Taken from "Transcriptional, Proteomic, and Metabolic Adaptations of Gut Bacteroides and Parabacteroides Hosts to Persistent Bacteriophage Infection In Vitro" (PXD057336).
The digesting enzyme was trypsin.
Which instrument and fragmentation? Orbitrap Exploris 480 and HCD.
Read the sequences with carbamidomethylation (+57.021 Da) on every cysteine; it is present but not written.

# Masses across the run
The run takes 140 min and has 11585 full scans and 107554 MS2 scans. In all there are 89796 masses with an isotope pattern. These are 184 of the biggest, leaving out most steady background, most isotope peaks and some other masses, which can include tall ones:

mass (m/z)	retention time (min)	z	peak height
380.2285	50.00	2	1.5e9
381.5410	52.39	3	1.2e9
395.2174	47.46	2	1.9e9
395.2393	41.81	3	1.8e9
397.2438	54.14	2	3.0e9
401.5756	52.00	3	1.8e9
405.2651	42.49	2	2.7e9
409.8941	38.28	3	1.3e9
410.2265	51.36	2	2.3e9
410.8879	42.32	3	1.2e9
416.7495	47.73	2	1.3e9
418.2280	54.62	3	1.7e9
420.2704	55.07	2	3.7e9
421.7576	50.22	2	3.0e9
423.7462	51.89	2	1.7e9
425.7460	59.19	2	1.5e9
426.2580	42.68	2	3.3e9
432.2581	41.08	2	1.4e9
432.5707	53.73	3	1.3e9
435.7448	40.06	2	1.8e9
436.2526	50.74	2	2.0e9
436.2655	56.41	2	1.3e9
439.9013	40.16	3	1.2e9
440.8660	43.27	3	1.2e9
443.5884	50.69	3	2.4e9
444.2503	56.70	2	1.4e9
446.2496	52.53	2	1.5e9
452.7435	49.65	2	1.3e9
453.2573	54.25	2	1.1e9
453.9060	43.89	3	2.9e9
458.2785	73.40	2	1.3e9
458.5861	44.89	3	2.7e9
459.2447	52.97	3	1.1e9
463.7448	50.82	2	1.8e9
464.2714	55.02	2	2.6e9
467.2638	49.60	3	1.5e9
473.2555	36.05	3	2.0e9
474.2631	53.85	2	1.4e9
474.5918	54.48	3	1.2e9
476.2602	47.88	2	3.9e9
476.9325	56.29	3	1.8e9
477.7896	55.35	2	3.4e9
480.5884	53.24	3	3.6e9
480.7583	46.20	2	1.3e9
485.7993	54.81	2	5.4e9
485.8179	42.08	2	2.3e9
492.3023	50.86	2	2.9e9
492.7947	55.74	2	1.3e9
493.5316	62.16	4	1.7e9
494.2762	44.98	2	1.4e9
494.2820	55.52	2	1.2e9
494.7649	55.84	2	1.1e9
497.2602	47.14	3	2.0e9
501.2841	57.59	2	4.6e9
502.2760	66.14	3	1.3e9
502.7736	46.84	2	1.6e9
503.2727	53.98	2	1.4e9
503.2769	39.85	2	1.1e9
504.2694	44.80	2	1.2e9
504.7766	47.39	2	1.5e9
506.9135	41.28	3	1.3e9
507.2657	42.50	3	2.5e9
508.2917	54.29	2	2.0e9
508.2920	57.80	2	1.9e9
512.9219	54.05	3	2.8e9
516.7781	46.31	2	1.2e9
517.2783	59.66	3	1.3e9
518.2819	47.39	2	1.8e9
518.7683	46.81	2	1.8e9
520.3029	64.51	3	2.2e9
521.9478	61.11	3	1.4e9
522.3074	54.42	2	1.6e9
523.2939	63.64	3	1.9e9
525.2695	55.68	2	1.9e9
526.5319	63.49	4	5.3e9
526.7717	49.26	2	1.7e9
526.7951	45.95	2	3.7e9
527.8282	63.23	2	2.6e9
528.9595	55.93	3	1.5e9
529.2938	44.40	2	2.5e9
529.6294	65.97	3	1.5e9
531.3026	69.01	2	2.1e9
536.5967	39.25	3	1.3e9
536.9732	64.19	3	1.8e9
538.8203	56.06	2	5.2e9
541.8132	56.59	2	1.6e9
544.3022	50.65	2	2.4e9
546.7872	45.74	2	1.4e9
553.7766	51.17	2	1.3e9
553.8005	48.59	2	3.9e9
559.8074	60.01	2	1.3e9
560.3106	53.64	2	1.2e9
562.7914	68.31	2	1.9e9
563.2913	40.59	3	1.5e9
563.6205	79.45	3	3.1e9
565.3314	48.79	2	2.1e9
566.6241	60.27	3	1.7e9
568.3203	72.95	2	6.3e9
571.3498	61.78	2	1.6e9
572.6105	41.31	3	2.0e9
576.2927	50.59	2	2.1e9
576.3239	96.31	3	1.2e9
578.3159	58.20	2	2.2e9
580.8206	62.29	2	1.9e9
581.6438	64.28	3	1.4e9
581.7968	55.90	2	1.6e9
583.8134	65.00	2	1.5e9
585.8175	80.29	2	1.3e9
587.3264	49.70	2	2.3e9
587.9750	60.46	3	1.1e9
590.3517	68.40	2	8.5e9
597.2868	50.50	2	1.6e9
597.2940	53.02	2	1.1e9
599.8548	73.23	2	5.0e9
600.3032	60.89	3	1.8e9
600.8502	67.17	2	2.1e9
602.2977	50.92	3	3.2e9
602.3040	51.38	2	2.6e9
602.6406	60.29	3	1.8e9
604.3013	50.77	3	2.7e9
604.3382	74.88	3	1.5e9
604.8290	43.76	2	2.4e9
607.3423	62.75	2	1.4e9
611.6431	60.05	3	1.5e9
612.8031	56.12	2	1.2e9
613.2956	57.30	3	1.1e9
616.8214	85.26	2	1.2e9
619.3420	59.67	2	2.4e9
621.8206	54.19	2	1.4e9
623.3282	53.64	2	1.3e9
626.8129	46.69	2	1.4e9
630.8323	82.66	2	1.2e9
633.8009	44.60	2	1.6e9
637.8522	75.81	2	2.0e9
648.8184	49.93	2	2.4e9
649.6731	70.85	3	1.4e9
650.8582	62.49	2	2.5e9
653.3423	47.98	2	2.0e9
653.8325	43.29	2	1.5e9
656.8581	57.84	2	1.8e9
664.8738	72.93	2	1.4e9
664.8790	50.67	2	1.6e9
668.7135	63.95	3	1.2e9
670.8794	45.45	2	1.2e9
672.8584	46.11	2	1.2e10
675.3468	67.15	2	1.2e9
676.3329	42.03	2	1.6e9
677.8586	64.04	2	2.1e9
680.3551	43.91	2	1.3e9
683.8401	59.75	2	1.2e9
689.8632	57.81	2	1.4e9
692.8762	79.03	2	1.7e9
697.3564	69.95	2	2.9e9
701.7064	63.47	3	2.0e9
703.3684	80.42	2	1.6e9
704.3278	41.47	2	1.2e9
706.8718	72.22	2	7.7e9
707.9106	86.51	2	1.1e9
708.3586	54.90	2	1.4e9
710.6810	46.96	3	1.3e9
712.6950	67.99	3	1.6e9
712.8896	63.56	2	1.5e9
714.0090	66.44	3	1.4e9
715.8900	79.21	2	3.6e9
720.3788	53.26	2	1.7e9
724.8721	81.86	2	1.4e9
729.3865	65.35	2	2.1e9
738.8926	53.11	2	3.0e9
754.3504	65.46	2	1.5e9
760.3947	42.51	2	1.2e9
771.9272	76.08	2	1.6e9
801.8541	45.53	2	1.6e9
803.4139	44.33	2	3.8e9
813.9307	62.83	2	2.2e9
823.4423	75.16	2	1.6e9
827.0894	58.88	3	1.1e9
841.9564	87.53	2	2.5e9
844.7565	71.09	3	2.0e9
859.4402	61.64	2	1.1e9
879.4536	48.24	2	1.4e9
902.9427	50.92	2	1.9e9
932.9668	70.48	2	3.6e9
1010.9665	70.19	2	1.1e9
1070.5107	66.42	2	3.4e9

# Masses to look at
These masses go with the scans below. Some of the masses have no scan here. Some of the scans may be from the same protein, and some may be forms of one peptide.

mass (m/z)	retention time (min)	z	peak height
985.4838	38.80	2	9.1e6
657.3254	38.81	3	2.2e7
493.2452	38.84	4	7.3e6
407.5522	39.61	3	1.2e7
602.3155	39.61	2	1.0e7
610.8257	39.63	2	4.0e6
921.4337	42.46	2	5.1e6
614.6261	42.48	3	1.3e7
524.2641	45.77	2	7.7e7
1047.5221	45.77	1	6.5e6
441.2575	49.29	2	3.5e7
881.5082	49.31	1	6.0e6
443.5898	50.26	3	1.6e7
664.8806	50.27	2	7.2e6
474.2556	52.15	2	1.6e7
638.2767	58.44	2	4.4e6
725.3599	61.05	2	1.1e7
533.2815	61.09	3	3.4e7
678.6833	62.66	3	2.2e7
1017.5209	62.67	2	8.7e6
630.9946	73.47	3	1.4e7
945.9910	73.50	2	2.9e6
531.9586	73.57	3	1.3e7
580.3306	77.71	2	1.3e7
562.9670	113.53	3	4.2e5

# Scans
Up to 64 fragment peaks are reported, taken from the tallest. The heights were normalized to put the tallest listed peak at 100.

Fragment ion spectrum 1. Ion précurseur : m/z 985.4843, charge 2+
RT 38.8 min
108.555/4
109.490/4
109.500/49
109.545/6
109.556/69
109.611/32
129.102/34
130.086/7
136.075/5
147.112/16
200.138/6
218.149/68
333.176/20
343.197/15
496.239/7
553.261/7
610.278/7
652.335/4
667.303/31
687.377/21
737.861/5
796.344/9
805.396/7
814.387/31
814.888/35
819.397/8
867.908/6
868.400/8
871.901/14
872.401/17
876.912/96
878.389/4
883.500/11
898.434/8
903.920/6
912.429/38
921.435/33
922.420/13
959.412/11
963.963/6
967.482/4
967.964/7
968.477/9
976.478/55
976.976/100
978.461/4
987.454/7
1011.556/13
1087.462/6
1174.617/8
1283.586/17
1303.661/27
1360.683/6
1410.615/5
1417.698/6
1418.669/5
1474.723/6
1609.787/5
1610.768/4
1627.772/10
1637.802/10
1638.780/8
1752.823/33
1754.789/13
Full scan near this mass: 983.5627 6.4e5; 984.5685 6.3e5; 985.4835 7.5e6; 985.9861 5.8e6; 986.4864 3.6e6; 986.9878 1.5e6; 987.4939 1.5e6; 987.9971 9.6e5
Assignments:
  129.102 y1-H2O
  130.086 y1-NH3
  136.075 imm(Y)
  147.112 y1
  200.138 y2-H2O
  218.149 y2
  333.176 y3
  343.197 b3
  496.239 y4
  553.261 y5
  610.278 y6
  652.335 b11^2+
  667.303 y7
  687.377 b6
  737.861 b14^2+
  796.344 y8
  814.387 y15^2+
  814.888 y15^2+ isotope
  819.397 b15^2+
  867.908 b16-H2O^2+
  868.400 b16-NH3^2+
  871.901 y16^2+
  872.401 y16^2+ isotope
  876.912 b16^2+
  883.500 b8
  903.920 b17-NH3^2+
  912.429 b17^2+
  921.435 y17^2+
  959.412 y9
  976.478 precursor-H2O^2+
  976.976 precursor-NH3^2+
  1011.556 b9
  1087.462 y10
  1174.617 b10
  1283.586 y12
  1303.661 b11
  1360.683 b12
  1417.698 b13
  1474.723 b14
  1609.787 a15
  1627.772 y15
  1637.802 b15
  1752.823 b16
Possible peptides:
* KVDSTRPVQYEGGGYDAK - confident

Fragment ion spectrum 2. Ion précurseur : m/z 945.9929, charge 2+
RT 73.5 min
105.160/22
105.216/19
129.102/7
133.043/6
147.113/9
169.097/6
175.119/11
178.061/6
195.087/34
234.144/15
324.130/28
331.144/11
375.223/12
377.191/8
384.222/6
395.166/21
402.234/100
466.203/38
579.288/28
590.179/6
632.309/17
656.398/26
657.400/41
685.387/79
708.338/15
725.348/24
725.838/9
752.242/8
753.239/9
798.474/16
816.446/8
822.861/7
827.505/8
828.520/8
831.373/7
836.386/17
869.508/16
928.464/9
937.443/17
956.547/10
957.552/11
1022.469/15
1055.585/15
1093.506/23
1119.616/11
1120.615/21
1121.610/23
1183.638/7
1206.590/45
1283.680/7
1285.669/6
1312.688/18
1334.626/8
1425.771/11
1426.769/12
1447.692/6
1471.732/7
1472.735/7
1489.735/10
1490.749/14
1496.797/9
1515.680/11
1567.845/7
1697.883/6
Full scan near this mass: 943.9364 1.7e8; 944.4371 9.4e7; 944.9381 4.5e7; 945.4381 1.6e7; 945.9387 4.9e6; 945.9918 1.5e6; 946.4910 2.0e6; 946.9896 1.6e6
Assignments:
  129.102 y1-H2O
  147.113 y1
  169.097 internal-PA
  195.087 b2
  234.144 y2
  324.130 b3
  384.222 y4-H2O
  395.166 b4
  402.234 y4
  466.203 b5
  579.288 b6
  685.387 y7
  798.474 y8
  836.386 b8
  869.508 y9
  1022.469 b9
  1055.585 y10
  1093.506 b10
  1183.638 y11
  1206.590 b11
  1312.688 y12
  1425.771 y13
  1426.769 y13 isotope
  1471.732 b14-H2O
  1472.735 b14-H2O isotope
  1489.735 b14
  1490.749 b14 isotope
  1496.797 y14
  1567.845 y15
Possible peptides:
* GHEAAIEQWALPSVPASK - confident

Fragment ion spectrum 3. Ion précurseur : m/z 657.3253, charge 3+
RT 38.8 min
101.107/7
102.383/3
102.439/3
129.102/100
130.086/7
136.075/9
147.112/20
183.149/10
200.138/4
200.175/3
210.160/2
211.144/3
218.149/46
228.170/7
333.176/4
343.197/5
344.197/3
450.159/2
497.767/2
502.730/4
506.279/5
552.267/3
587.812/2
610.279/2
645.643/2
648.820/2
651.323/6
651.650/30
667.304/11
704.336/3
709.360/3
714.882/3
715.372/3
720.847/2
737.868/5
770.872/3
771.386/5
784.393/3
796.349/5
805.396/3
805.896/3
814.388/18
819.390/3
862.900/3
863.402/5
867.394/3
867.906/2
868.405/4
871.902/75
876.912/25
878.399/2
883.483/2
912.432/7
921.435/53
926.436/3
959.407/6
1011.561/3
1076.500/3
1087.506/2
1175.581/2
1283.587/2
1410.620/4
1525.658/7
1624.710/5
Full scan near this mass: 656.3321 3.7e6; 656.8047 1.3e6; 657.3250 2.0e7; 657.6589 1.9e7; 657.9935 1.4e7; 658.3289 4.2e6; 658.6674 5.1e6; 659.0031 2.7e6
The same neutral mass as scan 1, at another charge and at about the same time. Recurring here: that scan's y6, y7, y8, y9, y12, y15^2+, y16^2+ and y17^2+.
Assignments:
  101.107 a1
  129.102 y1-H2O
  130.086 y1-NH3
  136.075 imm(Y)
  147.112 y1
  200.138 y2-H2O
  200.175 a2
  210.160 b2-H2O
  211.144 b2-NH3
  218.149 y2
  228.170 b2
  333.176 y3
  343.197 b3
  344.197 b6^2+
  497.767 b9-NH3^2+
  506.279 b9^2+
  587.812 b10^2+
  610.279 y6
  651.323 precursor-H2O^3+
  651.650 precursor-NH3^3+
  667.304 y7
  709.360 b13^2+
  737.868 b14^2+
  770.872 y14^2+
  796.349 y8
  814.388 y15^2+
  819.390 b15^2+
  862.900 y16-H2O^2+
  863.402 y16-H2O^2+ isotope
  867.906 b16-H2O^2+
  868.405 b16-NH3^2+
  871.902 y16^2+
  876.912 b16^2+
  912.432 b17^2+
  921.435 y17^2+
  959.407 y9
  1011.561 b9
  1283.587 y12
Possible peptides:
* KVDSTRPVQYEGGGYDAK - confident

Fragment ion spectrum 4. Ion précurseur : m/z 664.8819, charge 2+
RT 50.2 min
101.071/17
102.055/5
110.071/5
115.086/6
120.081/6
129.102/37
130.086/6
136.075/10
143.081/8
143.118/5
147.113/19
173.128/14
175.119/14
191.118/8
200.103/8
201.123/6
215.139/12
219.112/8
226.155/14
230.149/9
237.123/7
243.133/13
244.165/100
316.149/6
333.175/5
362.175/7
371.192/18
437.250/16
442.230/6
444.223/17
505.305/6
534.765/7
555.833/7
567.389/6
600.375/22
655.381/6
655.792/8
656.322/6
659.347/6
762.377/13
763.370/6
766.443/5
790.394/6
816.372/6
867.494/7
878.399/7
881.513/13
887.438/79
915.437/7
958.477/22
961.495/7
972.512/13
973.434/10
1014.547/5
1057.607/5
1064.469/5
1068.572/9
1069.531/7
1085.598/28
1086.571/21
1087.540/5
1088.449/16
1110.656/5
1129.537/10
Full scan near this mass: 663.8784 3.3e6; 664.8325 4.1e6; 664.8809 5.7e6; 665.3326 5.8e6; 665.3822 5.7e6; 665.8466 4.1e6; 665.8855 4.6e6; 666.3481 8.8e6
Assignments:
  102.055 imm(E)
  120.081 imm(F)
  129.102 y1-H2O
  130.086 y1-NH3
  147.113 y1
  191.118 a2
  219.112 b2
  226.155 y2-H2O
  244.165 y2
  505.305 y9^2+
  555.833 y10^2+
  567.389 y5
  762.377 b7
  881.513 y8
  972.512 b9
  1057.607 a10
  1068.572 b10-NH3
  1085.598 b10
  1110.656 y10
Possible peptides:
* AFTKNEAPLIPK - confident
Probably co-isolated: TVDVVDEAGEPAK [z=2] - b2 201.123, b3 316.149, y8 816.372, y9 915.437, y11 1129.537

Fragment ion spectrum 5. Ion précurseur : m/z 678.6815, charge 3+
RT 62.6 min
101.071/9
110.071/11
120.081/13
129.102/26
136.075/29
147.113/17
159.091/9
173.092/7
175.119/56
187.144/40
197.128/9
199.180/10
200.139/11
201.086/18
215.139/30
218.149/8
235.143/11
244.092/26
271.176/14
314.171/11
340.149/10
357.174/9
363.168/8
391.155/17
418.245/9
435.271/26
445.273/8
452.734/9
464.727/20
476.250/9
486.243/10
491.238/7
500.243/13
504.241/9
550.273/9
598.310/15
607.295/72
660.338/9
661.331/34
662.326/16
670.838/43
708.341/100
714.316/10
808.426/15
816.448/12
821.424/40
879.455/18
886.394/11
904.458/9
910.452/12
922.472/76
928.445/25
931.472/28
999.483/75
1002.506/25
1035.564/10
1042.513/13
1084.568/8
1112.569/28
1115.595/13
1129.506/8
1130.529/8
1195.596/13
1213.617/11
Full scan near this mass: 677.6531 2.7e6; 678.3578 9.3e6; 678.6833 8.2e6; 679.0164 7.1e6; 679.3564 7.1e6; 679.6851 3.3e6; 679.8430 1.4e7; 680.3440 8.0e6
Assignments:
  120.081 imm(F)
  175.119 y1
  187.144 a2
  197.128 b2-H2O
  215.139 b2
  452.734 y8-H2O^2+
  464.727 b8^2+
  491.238 b9-H2O^2+
  500.243 b9^2+
  550.273 y4
  598.310 b11-H2O^2+
  607.295 y5
  708.341 y6
  821.424 y7
  904.458 y8-H2O
  910.452 y16^2+
  922.472 y8
  928.445 b8
  999.483 b9
  1035.564 y9
  1084.568 a10
  1112.569 b10
  1195.596 b11-H2O
  1213.617 b11
Possible peptides:
* LTVDRNNDAITLTGNNFR - confident

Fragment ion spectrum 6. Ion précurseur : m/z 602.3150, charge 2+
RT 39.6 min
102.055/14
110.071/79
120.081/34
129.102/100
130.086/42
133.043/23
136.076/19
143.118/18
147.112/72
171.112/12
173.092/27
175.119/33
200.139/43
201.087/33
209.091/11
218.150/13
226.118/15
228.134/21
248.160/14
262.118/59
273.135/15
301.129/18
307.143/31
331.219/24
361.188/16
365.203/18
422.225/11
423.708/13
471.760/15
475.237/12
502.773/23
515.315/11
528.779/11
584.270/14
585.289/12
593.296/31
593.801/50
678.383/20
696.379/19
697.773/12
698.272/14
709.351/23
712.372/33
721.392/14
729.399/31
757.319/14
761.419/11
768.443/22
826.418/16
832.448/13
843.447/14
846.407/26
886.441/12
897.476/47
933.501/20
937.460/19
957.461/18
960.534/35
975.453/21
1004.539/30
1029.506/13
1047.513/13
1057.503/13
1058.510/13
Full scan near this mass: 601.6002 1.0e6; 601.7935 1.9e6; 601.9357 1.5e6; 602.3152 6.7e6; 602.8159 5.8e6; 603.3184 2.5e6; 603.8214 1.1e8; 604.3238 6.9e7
Assignments:
  102.055 imm(E)
  120.081 imm(F)
  175.119 y1
  262.118 b2
  331.219 y2
  361.188 b3
  365.203 y6^2+
  422.225 y7^2+
  471.760 y8^2+
  528.779 y9^2+
  593.801 precursor-NH3^2+
  712.372 y6-NH3
  729.399 y6
  826.418 y7-NH3
  843.447 y7
  1029.506 b9
Possible peptides:
* FNVNPATERR - confident

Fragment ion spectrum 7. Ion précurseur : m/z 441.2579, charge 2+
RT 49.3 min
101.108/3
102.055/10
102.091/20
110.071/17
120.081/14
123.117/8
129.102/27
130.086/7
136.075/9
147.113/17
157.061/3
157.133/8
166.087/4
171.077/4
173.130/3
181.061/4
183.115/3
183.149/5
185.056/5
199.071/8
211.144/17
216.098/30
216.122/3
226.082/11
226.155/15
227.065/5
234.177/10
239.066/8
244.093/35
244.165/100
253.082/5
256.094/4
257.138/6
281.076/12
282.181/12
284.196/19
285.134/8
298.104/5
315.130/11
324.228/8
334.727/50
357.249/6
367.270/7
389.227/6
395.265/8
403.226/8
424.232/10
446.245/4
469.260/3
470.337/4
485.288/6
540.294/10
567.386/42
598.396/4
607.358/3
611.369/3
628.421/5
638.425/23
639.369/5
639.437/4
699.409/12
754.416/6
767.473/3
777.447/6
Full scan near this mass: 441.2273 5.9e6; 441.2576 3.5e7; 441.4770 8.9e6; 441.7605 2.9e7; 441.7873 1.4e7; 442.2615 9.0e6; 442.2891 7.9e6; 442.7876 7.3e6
Compared with scan 4, this peptide measures about 447.25 Da lighter. The peaks in common include scan 4's y1, y2 and y5. Shifted by that mass: that scan's b7 to 315.130 (b3 here).
Assignments:
  101.108 imm(K)
  102.055 imm(E)
  129.102 y1-H2O
  130.086 y1-NH3
  147.113 y1
  183.149 internal-PL-CO
  211.144 internal-PL
  216.098 a2
  226.082 b2-H2O
  226.155 y2-H2O
  227.065 b2-NH3
  244.093 b2
  244.165 y2
  282.181 internal-APL
  284.196 y5^2+
  298.104 b3-NH3
  315.130 b3
  324.228 internal-PLI
  357.249 y3
  395.265 internal-APLI
  470.337 y4
  567.386 y5
  638.425 y6
  767.473 y7
Possible peptides:
* NEAPLIPK - confident

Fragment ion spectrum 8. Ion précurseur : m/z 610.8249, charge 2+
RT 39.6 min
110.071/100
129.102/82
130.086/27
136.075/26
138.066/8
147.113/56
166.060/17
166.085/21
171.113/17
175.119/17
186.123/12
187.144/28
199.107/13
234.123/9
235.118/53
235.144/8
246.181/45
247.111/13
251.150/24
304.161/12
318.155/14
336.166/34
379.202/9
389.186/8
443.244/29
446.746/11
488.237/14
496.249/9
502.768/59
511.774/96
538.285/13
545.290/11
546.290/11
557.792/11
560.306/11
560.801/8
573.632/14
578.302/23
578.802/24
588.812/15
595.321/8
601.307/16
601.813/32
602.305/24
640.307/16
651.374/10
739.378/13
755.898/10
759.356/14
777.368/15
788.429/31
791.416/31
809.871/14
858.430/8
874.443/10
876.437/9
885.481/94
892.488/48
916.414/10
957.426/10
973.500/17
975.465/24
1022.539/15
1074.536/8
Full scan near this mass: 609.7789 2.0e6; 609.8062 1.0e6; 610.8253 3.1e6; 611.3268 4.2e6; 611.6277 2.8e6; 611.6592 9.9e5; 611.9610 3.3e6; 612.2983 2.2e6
Assignments:
  110.071 imm(H)
  129.102 y1-H2O
  130.086 y1-NH3
  136.075 imm(Y)
  147.113 y1
  171.113 a2
  199.107 b2
  235.118 internal-PH
  246.181 y2
  251.150 internal-HI
  318.155 b3-H2O
  336.166 b3
  443.244 y7^2+
  488.237 b8^2+
  502.768 y8-H2O^2+
  511.774 y8^2+
  538.285 y4
  601.813 precursor-H2O^2+
  602.305 precursor-NH3^2+
  640.307 internal-PHIYE
  651.374 y5
  739.378 internal-PHIYEV
  788.429 y6
  885.481 y7
  975.465 b8
  1022.539 y8
  1074.536 b9
Possible peptides:
* TPHPHIYEVK - confident

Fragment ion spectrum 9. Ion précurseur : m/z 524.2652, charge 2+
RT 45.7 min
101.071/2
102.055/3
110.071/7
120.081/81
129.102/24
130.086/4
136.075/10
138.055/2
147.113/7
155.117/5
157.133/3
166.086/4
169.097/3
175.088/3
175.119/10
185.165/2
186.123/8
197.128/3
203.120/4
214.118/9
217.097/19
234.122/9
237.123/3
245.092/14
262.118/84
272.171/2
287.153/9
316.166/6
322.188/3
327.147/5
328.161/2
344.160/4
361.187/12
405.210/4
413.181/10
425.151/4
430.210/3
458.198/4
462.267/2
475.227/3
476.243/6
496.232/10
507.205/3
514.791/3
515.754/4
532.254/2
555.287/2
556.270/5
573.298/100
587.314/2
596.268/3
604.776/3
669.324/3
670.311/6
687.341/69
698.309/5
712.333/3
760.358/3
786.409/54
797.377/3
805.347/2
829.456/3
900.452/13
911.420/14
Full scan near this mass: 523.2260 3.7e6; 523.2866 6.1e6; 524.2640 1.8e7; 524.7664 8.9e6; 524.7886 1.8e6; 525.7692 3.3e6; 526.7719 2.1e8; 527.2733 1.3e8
Against scan 6, the neutral mass is about 156.10 Da lighter. Recurring here: that scan's b2, b3 and y1. Moved by the same mass, divided by the ion's charge: scan 6's y6 to 573.298 (y5 here), y6^2+ to 287.153 (y5^2+ here), y7 to 687.341 (y6 here).
Assignments:
  102.055 imm(E)
  120.081 imm(F)
  169.097 internal-PA
  175.119 y1
  186.123 internal-NV-CO
  214.118 internal-NV
  234.122 a2
  245.092 b2-NH3
  262.118 b2
  287.153 y5^2+
  328.161 internal-NVN
  344.160 b3-NH3
  361.187 b3
  405.210 y3
  458.198 b4-NH3
  475.227 b4
  476.243 y4
  515.754 precursor-NH3^2+
  555.287 y5-H2O
  556.270 y5-NH3
  573.298 y5
  669.324 y6-H2O
  670.311 y6-NH3
  687.341 y6
  786.409 y7
  900.452 y8
Possible peptides:
* FNVNPATER - confident

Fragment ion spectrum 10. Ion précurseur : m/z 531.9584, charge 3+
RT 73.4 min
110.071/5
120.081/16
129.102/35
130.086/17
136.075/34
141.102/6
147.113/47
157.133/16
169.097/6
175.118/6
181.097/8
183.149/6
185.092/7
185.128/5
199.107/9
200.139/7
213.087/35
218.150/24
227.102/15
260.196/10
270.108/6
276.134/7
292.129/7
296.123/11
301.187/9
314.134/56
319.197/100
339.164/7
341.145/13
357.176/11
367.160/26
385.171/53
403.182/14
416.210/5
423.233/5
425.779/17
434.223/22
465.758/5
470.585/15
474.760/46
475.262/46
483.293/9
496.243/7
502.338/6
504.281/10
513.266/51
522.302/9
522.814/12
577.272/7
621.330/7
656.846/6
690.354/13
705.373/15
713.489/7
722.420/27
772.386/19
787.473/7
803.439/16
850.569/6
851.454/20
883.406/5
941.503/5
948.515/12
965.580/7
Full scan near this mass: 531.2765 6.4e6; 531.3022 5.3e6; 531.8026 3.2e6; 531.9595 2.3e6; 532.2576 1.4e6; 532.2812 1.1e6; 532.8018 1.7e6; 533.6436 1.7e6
Assignments:
  120.081 imm(F)
  136.075 imm(Y)
  157.133 a2
  175.118 y1
  185.128 b2
  470.585 y12^3+
  502.338 y4
  621.330 y10^2+
  656.846 y11^2+
  705.373 y12^2+
  941.503 y7
Possible peptides:
* ALPADGKEYFLTLR - probable
Probably co-isolated: IPESIVTFR [z=2] - y3 423.233, y4 522.302, y6 722.420, y8 948.515

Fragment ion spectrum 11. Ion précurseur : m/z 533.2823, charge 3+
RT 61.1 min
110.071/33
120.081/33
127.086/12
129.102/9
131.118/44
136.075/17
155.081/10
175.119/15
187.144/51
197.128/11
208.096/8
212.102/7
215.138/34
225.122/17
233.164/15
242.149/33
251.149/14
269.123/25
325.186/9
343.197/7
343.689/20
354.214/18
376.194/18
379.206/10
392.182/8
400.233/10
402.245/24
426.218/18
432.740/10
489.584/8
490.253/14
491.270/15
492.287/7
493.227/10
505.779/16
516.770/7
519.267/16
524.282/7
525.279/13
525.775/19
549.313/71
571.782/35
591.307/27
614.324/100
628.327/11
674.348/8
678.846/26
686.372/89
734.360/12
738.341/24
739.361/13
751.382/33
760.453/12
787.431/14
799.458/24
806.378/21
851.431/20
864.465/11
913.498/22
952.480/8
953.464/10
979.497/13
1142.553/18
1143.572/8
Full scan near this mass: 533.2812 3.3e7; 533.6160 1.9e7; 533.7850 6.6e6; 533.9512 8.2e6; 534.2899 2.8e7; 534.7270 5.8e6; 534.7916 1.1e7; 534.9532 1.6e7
Assignments:
  110.071 imm(H)
  136.075 imm(Y)
  175.119 y1
  225.122 b2-NH3
  242.149 b2
  325.186 b3-H2O
  343.197 b3
  376.194 y7^2+
  392.182 internal-IYD
  402.245 y4
  432.740 y8^2+
  490.253 y9^2+
  493.227 internal-TIYD
  571.782 y10^2+
  614.324 y6
  628.327 y11^2+
  678.846 y12^2+
  734.360 b6
  751.382 y7
  864.465 y8
  979.497 y9
  1142.553 y10
Possible peptides:
* LQTIYDIHPDGAVR - confident
Probably co-isolated: LTLM[Oxidation]SESLR [z=2] - b2 215.138, y5 591.307, y6 738.341, y7 851.431, y8 952.480

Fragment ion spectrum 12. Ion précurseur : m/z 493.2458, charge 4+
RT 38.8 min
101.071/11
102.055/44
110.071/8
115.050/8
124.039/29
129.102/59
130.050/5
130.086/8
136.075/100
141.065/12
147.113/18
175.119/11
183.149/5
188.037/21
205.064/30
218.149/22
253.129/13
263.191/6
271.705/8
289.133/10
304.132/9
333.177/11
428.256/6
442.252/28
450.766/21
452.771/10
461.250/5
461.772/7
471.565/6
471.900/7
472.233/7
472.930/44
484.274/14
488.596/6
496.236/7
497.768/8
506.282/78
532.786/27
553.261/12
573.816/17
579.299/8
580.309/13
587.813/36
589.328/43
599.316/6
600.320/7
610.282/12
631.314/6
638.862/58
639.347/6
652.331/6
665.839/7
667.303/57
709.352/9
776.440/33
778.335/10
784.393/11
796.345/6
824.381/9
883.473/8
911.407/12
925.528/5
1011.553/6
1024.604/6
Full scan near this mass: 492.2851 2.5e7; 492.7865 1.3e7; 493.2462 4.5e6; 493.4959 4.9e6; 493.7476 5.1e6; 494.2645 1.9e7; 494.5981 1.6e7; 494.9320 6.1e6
The same neutral mass as scan 3, at another charge and at about the same time. Recurring here: scan 3's b10^2+, b13^2+, y1, y2, y3, y6, y7 and y8.
Assignments:
  101.071 imm(Q)
  102.055 imm(E)
  129.102 y1-H2O
  130.086 y1-NH3
  136.075 imm(Y)
  147.113 y1
  218.149 y2
  333.177 y3
  442.252 b8^2+
  496.236 y4
  497.768 b9-NH3^2+
  506.282 b9^2+
  553.261 y5
  579.299 b10-NH3^2+
  587.813 b10^2+
  610.282 y6
  652.331 b11^2+
  667.303 y7
  709.352 b13^2+
  778.335 y8-H2O
  796.345 y8
  1011.553 b9
Possible peptides:
* KVDSTRPVQYEGGGYDAK - confident

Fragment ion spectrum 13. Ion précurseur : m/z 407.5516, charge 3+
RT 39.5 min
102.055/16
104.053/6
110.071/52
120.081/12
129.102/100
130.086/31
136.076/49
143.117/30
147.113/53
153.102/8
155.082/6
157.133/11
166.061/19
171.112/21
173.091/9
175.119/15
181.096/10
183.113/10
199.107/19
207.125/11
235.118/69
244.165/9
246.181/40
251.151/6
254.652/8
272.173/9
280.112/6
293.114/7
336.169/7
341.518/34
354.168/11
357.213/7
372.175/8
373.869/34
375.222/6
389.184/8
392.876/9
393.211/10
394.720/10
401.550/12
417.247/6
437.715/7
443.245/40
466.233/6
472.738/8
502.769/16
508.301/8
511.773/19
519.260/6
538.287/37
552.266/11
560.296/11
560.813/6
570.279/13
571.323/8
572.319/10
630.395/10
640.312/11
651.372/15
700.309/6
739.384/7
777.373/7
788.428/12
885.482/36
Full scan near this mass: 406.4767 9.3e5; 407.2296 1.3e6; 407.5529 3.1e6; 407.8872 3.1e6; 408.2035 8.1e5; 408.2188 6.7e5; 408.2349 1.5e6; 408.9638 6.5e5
Same neutral mass as scan 8, at another charge and at about the same time. Recurring here: that scan's y1, y2, y4, y5, y6, y7, y7^2+ and y8^2+.
Assignments:
  102.055 imm(E)
  110.071 imm(H)
  129.102 y1-H2O
  130.086 y1-NH3
  136.076 imm(Y)
  147.113 y1
  171.112 a2
  181.096 b2-H2O
  199.107 b2
  207.125 internal-PH-CO
  235.118 internal-PH
  246.181 y2
  251.151 internal-HI
  293.114 internal-YE
  336.169 b3
  341.518 y8^3+
  357.213 y3-H2O
  372.175 internal-HPH
  373.869 y9^3+
  375.222 y3
  394.720 y6^2+
  401.550 precursor-H2O^3+
  443.245 y7^2+
  502.769 y8-H2O^2+
  511.773 y8^2+
  538.287 y4
  552.266 b5-H2O
  560.296 y9^2+
  570.279 b5
  640.312 internal-PHIYE
  651.372 y5
  788.428 y6
  885.482 y7
Possible peptides:
* TPHPHIYEVK - confident

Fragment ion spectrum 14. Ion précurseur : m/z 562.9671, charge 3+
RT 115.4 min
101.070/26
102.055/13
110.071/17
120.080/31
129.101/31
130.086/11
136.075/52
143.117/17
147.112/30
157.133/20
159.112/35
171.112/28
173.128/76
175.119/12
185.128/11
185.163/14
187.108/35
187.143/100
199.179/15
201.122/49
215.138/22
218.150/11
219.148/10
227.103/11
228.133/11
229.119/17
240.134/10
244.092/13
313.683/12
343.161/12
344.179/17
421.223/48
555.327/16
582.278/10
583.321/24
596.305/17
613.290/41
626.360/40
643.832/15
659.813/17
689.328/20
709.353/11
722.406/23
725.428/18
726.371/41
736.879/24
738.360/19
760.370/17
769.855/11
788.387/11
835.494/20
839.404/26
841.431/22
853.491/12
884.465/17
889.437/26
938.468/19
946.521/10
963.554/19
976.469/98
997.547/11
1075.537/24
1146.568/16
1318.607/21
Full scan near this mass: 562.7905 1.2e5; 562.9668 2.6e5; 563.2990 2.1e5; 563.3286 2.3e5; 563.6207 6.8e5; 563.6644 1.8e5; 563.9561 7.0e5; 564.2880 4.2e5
Assignments:
  101.070 imm(Q)
  110.071 imm(H)
  129.101 y1-H2O
  130.086 y1-NH3
  147.112 y1
  187.143 a2
  215.138 b2
  643.832 y11^2+
  736.879 y13^2+
  884.465 y7
  997.547 y8
Possible peptides:
* TISVASMIHDIQLMK - probable
Probably co-isolated: IGTVGDAVSYIEEHAK [z=3] - b2 171.112, y2 218.150, y5 613.290, y6 726.371, y7 889.437, y8 976.469, y9 1075.537, y10 1146.568

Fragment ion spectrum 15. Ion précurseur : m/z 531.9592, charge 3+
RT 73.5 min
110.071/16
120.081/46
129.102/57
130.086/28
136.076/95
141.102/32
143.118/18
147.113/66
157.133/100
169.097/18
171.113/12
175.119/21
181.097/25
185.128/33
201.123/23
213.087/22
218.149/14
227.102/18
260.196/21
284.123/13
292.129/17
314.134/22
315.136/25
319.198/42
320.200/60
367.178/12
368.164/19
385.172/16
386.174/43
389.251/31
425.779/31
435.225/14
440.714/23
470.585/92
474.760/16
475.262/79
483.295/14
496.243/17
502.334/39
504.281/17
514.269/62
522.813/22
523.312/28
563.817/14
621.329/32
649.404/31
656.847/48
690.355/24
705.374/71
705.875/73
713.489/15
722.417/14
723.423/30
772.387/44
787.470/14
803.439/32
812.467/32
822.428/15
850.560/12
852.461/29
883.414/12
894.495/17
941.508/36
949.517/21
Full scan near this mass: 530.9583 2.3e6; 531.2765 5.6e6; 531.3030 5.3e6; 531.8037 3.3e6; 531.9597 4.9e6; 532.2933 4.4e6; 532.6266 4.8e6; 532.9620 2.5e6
The same precursor as scan 10 and at about the same time. Recurring here: scan 10's b2, y1, y4, y7, y10^2+, y11^2+, y12^2+ and y12^3+.
Assignments:
  120.081 imm(F)
  136.076 imm(Y)
  157.133 a2
  175.119 y1
  185.128 b2
  284.123 internal-PAD
  389.251 y3
  470.585 y12^3+
  502.334 y4
  563.817 y9^2+
  621.329 y10^2+
  649.404 y5
  656.847 y11^2+
  705.374 y12^2+
  705.875 y12^2+ isotope
  812.467 y6
  941.508 y7
Possible peptides:
* ALPADGKEYFLTLR - confident

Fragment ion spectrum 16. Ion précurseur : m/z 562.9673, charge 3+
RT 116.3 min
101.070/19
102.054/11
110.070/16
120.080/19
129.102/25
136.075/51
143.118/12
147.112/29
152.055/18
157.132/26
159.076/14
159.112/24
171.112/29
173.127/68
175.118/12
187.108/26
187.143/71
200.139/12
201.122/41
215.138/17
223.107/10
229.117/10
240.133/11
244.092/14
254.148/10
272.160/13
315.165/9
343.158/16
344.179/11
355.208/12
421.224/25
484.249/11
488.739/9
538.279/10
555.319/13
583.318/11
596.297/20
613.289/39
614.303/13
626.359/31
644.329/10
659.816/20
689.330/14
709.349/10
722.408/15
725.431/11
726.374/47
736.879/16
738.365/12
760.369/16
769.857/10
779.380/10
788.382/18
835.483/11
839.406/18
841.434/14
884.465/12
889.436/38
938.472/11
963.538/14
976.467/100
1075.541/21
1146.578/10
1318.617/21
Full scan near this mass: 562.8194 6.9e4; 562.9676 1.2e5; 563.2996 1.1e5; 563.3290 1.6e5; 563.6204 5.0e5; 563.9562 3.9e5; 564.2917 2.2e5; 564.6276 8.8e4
The same precursor as scan 14. The peaks in common include scan 14's b2, y1, y7 and y13^2+.
Assignments:
  101.070 imm(Q)
  110.070 imm(H)
  129.102 y1-H2O
  147.112 y1
  187.143 a2
  215.138 b2
  736.879 y13^2+
  884.465 y7
Possible peptides:
* TISVASMIHDIQLMK - possible
Probably co-isolated: IGTVGDAVSYIEEHAK [z=3] - b2 171.112, b3 272.160, y3 355.208, y4 484.249, y6 726.374, y7 889.436, y8 976.467, y9 1075.541, y10 1146.578

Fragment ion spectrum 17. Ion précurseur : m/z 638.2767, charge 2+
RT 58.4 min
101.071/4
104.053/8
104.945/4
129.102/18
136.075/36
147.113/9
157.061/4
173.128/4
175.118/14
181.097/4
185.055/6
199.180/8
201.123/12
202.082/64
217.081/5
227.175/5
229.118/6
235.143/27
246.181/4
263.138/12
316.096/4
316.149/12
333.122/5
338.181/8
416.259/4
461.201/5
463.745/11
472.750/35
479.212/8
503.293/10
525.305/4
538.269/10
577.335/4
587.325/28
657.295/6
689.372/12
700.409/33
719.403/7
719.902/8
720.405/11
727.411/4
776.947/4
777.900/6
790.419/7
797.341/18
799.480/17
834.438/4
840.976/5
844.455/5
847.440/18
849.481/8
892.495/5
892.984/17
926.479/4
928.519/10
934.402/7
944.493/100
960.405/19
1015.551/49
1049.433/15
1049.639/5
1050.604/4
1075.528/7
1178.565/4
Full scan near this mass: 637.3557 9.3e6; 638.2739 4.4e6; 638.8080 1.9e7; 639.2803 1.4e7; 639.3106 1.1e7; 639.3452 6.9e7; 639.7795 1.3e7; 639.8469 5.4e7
Assignments:
  104.053 imm(M)
  136.075 imm(Y)
  175.118 y1
  185.055 b2-H2O
  316.149 b3
  461.201 b4-H2O
  479.212 b4
  797.341 y6
  960.405 y7
Possible peptides:
* SDIYCPMYAR - probable
Probably co-isolated: SNMPGTWSVAAR [z=2] - b2 202.082, b3 333.122, y4 416.259, y5 503.293, y6 689.372, y7 790.419, y8 847.440, y9 944.493, y10 1075.528

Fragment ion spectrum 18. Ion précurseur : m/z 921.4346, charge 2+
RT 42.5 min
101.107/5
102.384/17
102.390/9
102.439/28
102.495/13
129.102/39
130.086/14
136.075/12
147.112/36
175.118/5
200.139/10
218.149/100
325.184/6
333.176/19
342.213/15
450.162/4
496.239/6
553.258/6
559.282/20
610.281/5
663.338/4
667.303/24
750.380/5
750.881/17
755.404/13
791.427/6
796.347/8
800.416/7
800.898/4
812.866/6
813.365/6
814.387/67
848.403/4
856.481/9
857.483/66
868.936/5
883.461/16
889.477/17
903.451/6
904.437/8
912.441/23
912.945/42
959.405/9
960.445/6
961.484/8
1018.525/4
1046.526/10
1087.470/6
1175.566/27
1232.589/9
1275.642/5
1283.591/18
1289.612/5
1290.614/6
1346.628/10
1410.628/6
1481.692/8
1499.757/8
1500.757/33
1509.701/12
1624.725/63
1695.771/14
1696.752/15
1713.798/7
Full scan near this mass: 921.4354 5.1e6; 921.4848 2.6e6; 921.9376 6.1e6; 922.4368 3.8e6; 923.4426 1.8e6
Relative to scan 1, the neutral mass is about 128.10 Da lighter. Shared peaks include scan 1's y5, y6, y7, y8, y9, y10, y12 and y15^2+. Moved by the same mass: scan 1's b6 to 559.282 (b5 here), b8 to 755.404 (b7 here), b9 to 883.461 (b8 here), b10 to 1046.526 (b9 here), b11 to 1175.566 (b10 here).
Assignments:
  101.107 imm(K)
  129.102 y1-H2O
  130.086 y1-NH3
  136.075 imm(Y)
  147.112 y1
  200.139 y2-H2O
  218.149 y2
  325.184 internal-PVQ
  333.176 y3
  496.239 y4
  553.258 y5
  559.282 b5
  610.281 y6
  667.303 y7
  755.404 b7
  796.347 y8
  812.866 b15^2+
  813.365 b15^2+ isotope
  814.387 y15^2+
  883.461 b8
  959.405 y9
  1018.525 a9
  1046.526 b9
  1087.470 y10
  1175.566 b10
  1232.589 b11
  1283.591 y12
  1289.612 b12
  1290.614 b12 isotope
  1346.628 b13
  1481.692 a14
  1509.701 b14
  1624.725 b15
  1695.771 b16
Possible peptides:
* VDSTRPVQYEGGGYDAK - confident

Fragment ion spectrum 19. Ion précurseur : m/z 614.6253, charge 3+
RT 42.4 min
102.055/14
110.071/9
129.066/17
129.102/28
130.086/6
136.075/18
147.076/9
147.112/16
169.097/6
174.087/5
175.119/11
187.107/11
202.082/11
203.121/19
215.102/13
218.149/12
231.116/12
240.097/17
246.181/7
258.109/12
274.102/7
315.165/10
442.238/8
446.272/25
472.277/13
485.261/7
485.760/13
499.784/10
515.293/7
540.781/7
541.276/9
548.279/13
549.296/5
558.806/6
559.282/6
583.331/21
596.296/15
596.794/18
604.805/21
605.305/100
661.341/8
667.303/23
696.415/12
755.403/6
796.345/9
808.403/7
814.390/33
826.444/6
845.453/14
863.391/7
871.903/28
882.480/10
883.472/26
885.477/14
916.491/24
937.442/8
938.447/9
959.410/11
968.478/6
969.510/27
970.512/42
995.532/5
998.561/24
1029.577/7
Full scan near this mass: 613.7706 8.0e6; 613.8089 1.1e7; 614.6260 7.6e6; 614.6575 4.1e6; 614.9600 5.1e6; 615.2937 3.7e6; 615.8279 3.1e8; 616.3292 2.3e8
Same neutral mass as scan 18, in a different charge state and at about the same time. Shared peaks include that scan's b5, b7, y1, y2, y7, y8, y9 and y15^2+.
Assignments:
  102.055 imm(E)
  129.102 y1-H2O
  130.086 y1-NH3
  136.075 imm(Y)
  147.112 y1
  187.107 a2
  215.102 b2
  218.149 y2
  315.165 y3-H2O
  442.238 b8^2+
  541.276 b5-H2O
  559.282 b5
  667.303 y7
  755.403 b7
  796.345 y8
  814.390 y15^2+
  863.391 y16-NH3^2+
  871.903 y16^2+
  959.410 y9
Possible peptides:
* VDSTRPVQYEGGGYDAK - confident

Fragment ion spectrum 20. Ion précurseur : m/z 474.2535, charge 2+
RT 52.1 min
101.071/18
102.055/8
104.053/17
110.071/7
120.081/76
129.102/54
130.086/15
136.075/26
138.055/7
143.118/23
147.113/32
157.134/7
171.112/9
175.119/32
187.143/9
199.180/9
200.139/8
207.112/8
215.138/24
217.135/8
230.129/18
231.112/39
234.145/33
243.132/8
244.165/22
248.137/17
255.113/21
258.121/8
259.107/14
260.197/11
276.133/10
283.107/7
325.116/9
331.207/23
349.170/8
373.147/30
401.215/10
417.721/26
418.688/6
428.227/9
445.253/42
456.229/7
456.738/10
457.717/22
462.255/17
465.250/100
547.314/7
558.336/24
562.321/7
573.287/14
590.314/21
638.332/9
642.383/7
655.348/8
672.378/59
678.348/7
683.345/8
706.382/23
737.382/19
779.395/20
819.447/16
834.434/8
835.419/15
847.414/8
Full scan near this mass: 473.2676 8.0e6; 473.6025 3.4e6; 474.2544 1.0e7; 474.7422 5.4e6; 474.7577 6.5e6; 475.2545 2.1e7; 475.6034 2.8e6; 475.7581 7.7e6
Assignments:
  101.071 a1
  120.081 imm(F)
  175.119 y1
  248.137 a2
  258.121 b2-H2O
  259.107 b2-NH3
  276.133 b2
  331.207 y3
  373.147 b3-NH3
  428.227 y4-NH3
  445.253 y4
  465.250 precursor-H2O^2+
  558.336 y5
  655.348 y6-NH3
  672.378 y6
  819.447 y7
Possible peptides:
* QFNLNGVR - probable
Probably co-isolated: NPFQLDSK [z=2] - y1 147.113, y2 234.145, y3 349.170, y4 462.255, y5 590.314, y6 737.382, y7 834.434

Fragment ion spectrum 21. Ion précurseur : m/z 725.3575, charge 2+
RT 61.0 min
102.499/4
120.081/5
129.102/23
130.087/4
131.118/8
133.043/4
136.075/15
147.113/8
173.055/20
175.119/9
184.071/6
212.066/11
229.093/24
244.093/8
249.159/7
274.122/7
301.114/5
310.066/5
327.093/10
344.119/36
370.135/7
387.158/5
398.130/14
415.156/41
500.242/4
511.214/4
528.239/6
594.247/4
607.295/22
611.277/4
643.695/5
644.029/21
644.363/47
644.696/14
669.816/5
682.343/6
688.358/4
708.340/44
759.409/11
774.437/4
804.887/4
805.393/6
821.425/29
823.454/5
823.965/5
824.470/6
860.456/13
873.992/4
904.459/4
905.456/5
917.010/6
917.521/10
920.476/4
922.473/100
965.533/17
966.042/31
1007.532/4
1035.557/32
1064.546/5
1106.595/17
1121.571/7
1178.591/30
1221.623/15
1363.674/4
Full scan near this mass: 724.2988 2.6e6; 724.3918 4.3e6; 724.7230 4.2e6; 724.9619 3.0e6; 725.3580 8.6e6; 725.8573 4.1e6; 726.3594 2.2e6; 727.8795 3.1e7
Against scan 5, this peptide measures about 584.32 Da lighter. Shared peaks include that scan's y1, y5, y6, y7, y8 and y9. Shifted by that mass: that scan's b8 to 344.119 (b3 here), b9 to 415.156 (b4 here), b10 to 528.239 (b5 here).
Assignments:
  120.081 imm(F)
  175.119 y1
  212.066 b2-NH3
  229.093 b2
  301.114 internal-NDA
  327.093 b3-NH3
  344.119 b3
  398.130 b4-NH3
  415.156 b4
  500.242 a5
  511.214 b5-NH3
  528.239 b5
  607.295 y5
  611.277 b6-H2O
  708.340 y6
  821.425 y7
  904.459 y8-H2O
  905.456 y8-H2O isotope
  922.473 y8
  1035.557 y9
  1106.595 y10
  1221.623 y11
Possible peptides:
* NNDAITLTGNNFR - confident

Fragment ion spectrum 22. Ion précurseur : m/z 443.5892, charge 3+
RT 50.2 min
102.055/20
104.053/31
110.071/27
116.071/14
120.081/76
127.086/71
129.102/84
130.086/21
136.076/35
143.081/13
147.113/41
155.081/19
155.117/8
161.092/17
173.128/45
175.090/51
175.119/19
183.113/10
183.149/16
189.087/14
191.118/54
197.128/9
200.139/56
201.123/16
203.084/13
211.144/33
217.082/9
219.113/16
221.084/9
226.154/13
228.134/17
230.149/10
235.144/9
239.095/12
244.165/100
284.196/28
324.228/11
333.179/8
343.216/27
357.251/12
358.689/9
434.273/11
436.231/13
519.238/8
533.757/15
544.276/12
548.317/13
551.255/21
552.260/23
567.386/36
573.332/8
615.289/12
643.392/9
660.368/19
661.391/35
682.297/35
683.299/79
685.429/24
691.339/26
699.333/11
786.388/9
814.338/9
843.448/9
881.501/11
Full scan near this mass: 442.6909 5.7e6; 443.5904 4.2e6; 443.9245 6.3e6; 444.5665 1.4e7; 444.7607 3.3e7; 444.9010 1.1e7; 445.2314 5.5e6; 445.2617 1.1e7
Same neutral mass as scan 4, in a different charge state and at about the same time. Recurring here: scan 4's b2, y1, y2, y5 and y8.
Assignments:
  102.055 imm(E)
  120.081 imm(F)
  129.102 y1-H2O
  130.086 y1-NH3
  147.113 y1
  191.118 a2
  219.113 b2
  226.154 y2-H2O
  244.165 y2
  284.196 y5^2+
  324.228 internal-PLI
  357.251 y3
  567.386 y5
  691.339 b6
  881.501 y8
Possible peptides:
* AFTKNEAPLIPK - confident

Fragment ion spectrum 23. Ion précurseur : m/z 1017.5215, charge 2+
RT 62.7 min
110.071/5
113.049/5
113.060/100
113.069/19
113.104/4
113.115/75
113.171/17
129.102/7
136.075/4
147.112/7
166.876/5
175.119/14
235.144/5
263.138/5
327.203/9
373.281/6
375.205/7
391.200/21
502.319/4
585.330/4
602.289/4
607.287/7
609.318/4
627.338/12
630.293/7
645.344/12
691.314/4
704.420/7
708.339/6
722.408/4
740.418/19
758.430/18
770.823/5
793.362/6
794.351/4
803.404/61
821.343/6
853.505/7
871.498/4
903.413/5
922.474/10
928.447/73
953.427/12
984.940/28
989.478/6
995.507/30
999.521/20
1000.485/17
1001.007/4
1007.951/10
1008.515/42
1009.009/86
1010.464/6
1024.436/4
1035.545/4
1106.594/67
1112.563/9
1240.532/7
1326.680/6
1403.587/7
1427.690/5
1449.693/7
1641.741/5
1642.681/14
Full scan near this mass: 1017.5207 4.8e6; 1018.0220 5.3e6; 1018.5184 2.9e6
The same neutral mass as scan 5, in a different charge state and at about the same time. Recurring here: scan 5's b8, b10, y1, y5, y6, y8 and y9.
Assignments:
  175.119 y1
  585.330 b5
  607.287 y5
  691.314 y6-NH3
  708.339 y6
  803.404 y14^2+
  922.474 y8
  928.447 b8
  1008.515 precursor-H2O^2+
  1009.009 precursor-NH3^2+
  1035.545 y9
  1106.594 y10
  1112.563 b10
  1326.680 b12
  1449.693 y13
Possible peptides:
* LTVDRNNDAITLTGNNFR - probable

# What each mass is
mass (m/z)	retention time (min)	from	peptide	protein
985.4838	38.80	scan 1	KVDSTRPVQYEGGGYDAK	beta-galactosidase (A0A3E4KPG3)
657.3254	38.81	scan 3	KVDSTRPVQYEGGGYDAK	beta-galactosidase (A0A3E4KPG3)
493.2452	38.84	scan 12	KVDSTRPVQYEGGGYDAK	beta-galactosidase (A0A3E4KPG3)
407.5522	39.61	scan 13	TPHPHIYEVK	beta-galactosidase (A0A3E4KPG3)
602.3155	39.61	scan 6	FNVNPATERR	beta-galactosidase (A0A3E4KPG3)
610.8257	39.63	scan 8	TPHPHIYEVK	beta-galactosidase (A0A3E4KPG3)
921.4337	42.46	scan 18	VDSTRPVQYEGGGYDAK	beta-galactosidase (A0A3E4KPG3)
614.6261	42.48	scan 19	VDSTRPVQYEGGGYDAK	beta-galactosidase (A0A3E4KPG3)
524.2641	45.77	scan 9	FNVNPATER	beta-galactosidase (A0A3E4KPG3)
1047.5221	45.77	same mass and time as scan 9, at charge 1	FNVNPATER	beta-galactosidase (A0A3E4KPG3)
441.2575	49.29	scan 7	NEAPLIPK	beta-galactosidase (A0A3E4KPG3)
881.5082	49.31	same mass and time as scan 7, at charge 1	NEAPLIPK	beta-galactosidase (A0A3E4KPG3)
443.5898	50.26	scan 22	AFTKNEAPLIPK	beta-galactosidase (A0A3E4KPG3)
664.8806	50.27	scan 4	AFTKNEAPLIPK	beta-galactosidase (A0A3E4KPG3)
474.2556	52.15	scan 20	QFNLNGVR	beta-galactosidase (A0A3E4KPG3)
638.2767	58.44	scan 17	SDIYCPMYAR	beta-galactosidase (A0A3E4KPG3)
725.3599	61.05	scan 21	NNDAITLTGNNFR	beta-galactosidase (A0A3E4KPG3)
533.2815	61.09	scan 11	LQTIYDIHPDGAVR	beta-galactosidase (A0A3E4KPG3)
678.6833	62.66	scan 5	LTVDRNNDAITLTGNNFR	beta-galactosidase (A0A3E4KPG3)
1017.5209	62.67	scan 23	LTVDRNNDAITLTGNNFR	beta-galactosidase (A0A3E4KPG3)
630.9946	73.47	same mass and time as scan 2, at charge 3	GHEAAIEQWALPSVPASK	beta-galactosidase (A0A3E4KPG3)
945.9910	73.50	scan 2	GHEAAIEQWALPSVPASK	beta-galactosidase (A0A3E4KPG3)
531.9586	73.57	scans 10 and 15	ALPADGKEYFLTLR	beta-galactosidase (A0A3E4KPG3)
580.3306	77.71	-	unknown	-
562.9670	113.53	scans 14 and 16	TISVASMIHDIQLMK	beta-galactosidase (A0A3E4KPG3)

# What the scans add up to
- Scans 1, 2, 3, 4, 5, 6, 7, 8, 9, 10, 11, 12, 13, 14, 15, 17, 18, 19, 20, 21, 22 and 23: 15 peptides of beta-galactosidase (DWX27_02165, A0A3E4KPG3, Bacteroides intestinalis). These scans cover residues 63-72, 381-403, 494-521, 618-627, 696-739, 748-765 and 850-863 of its 1050 residues. Scan 16 may belong here too.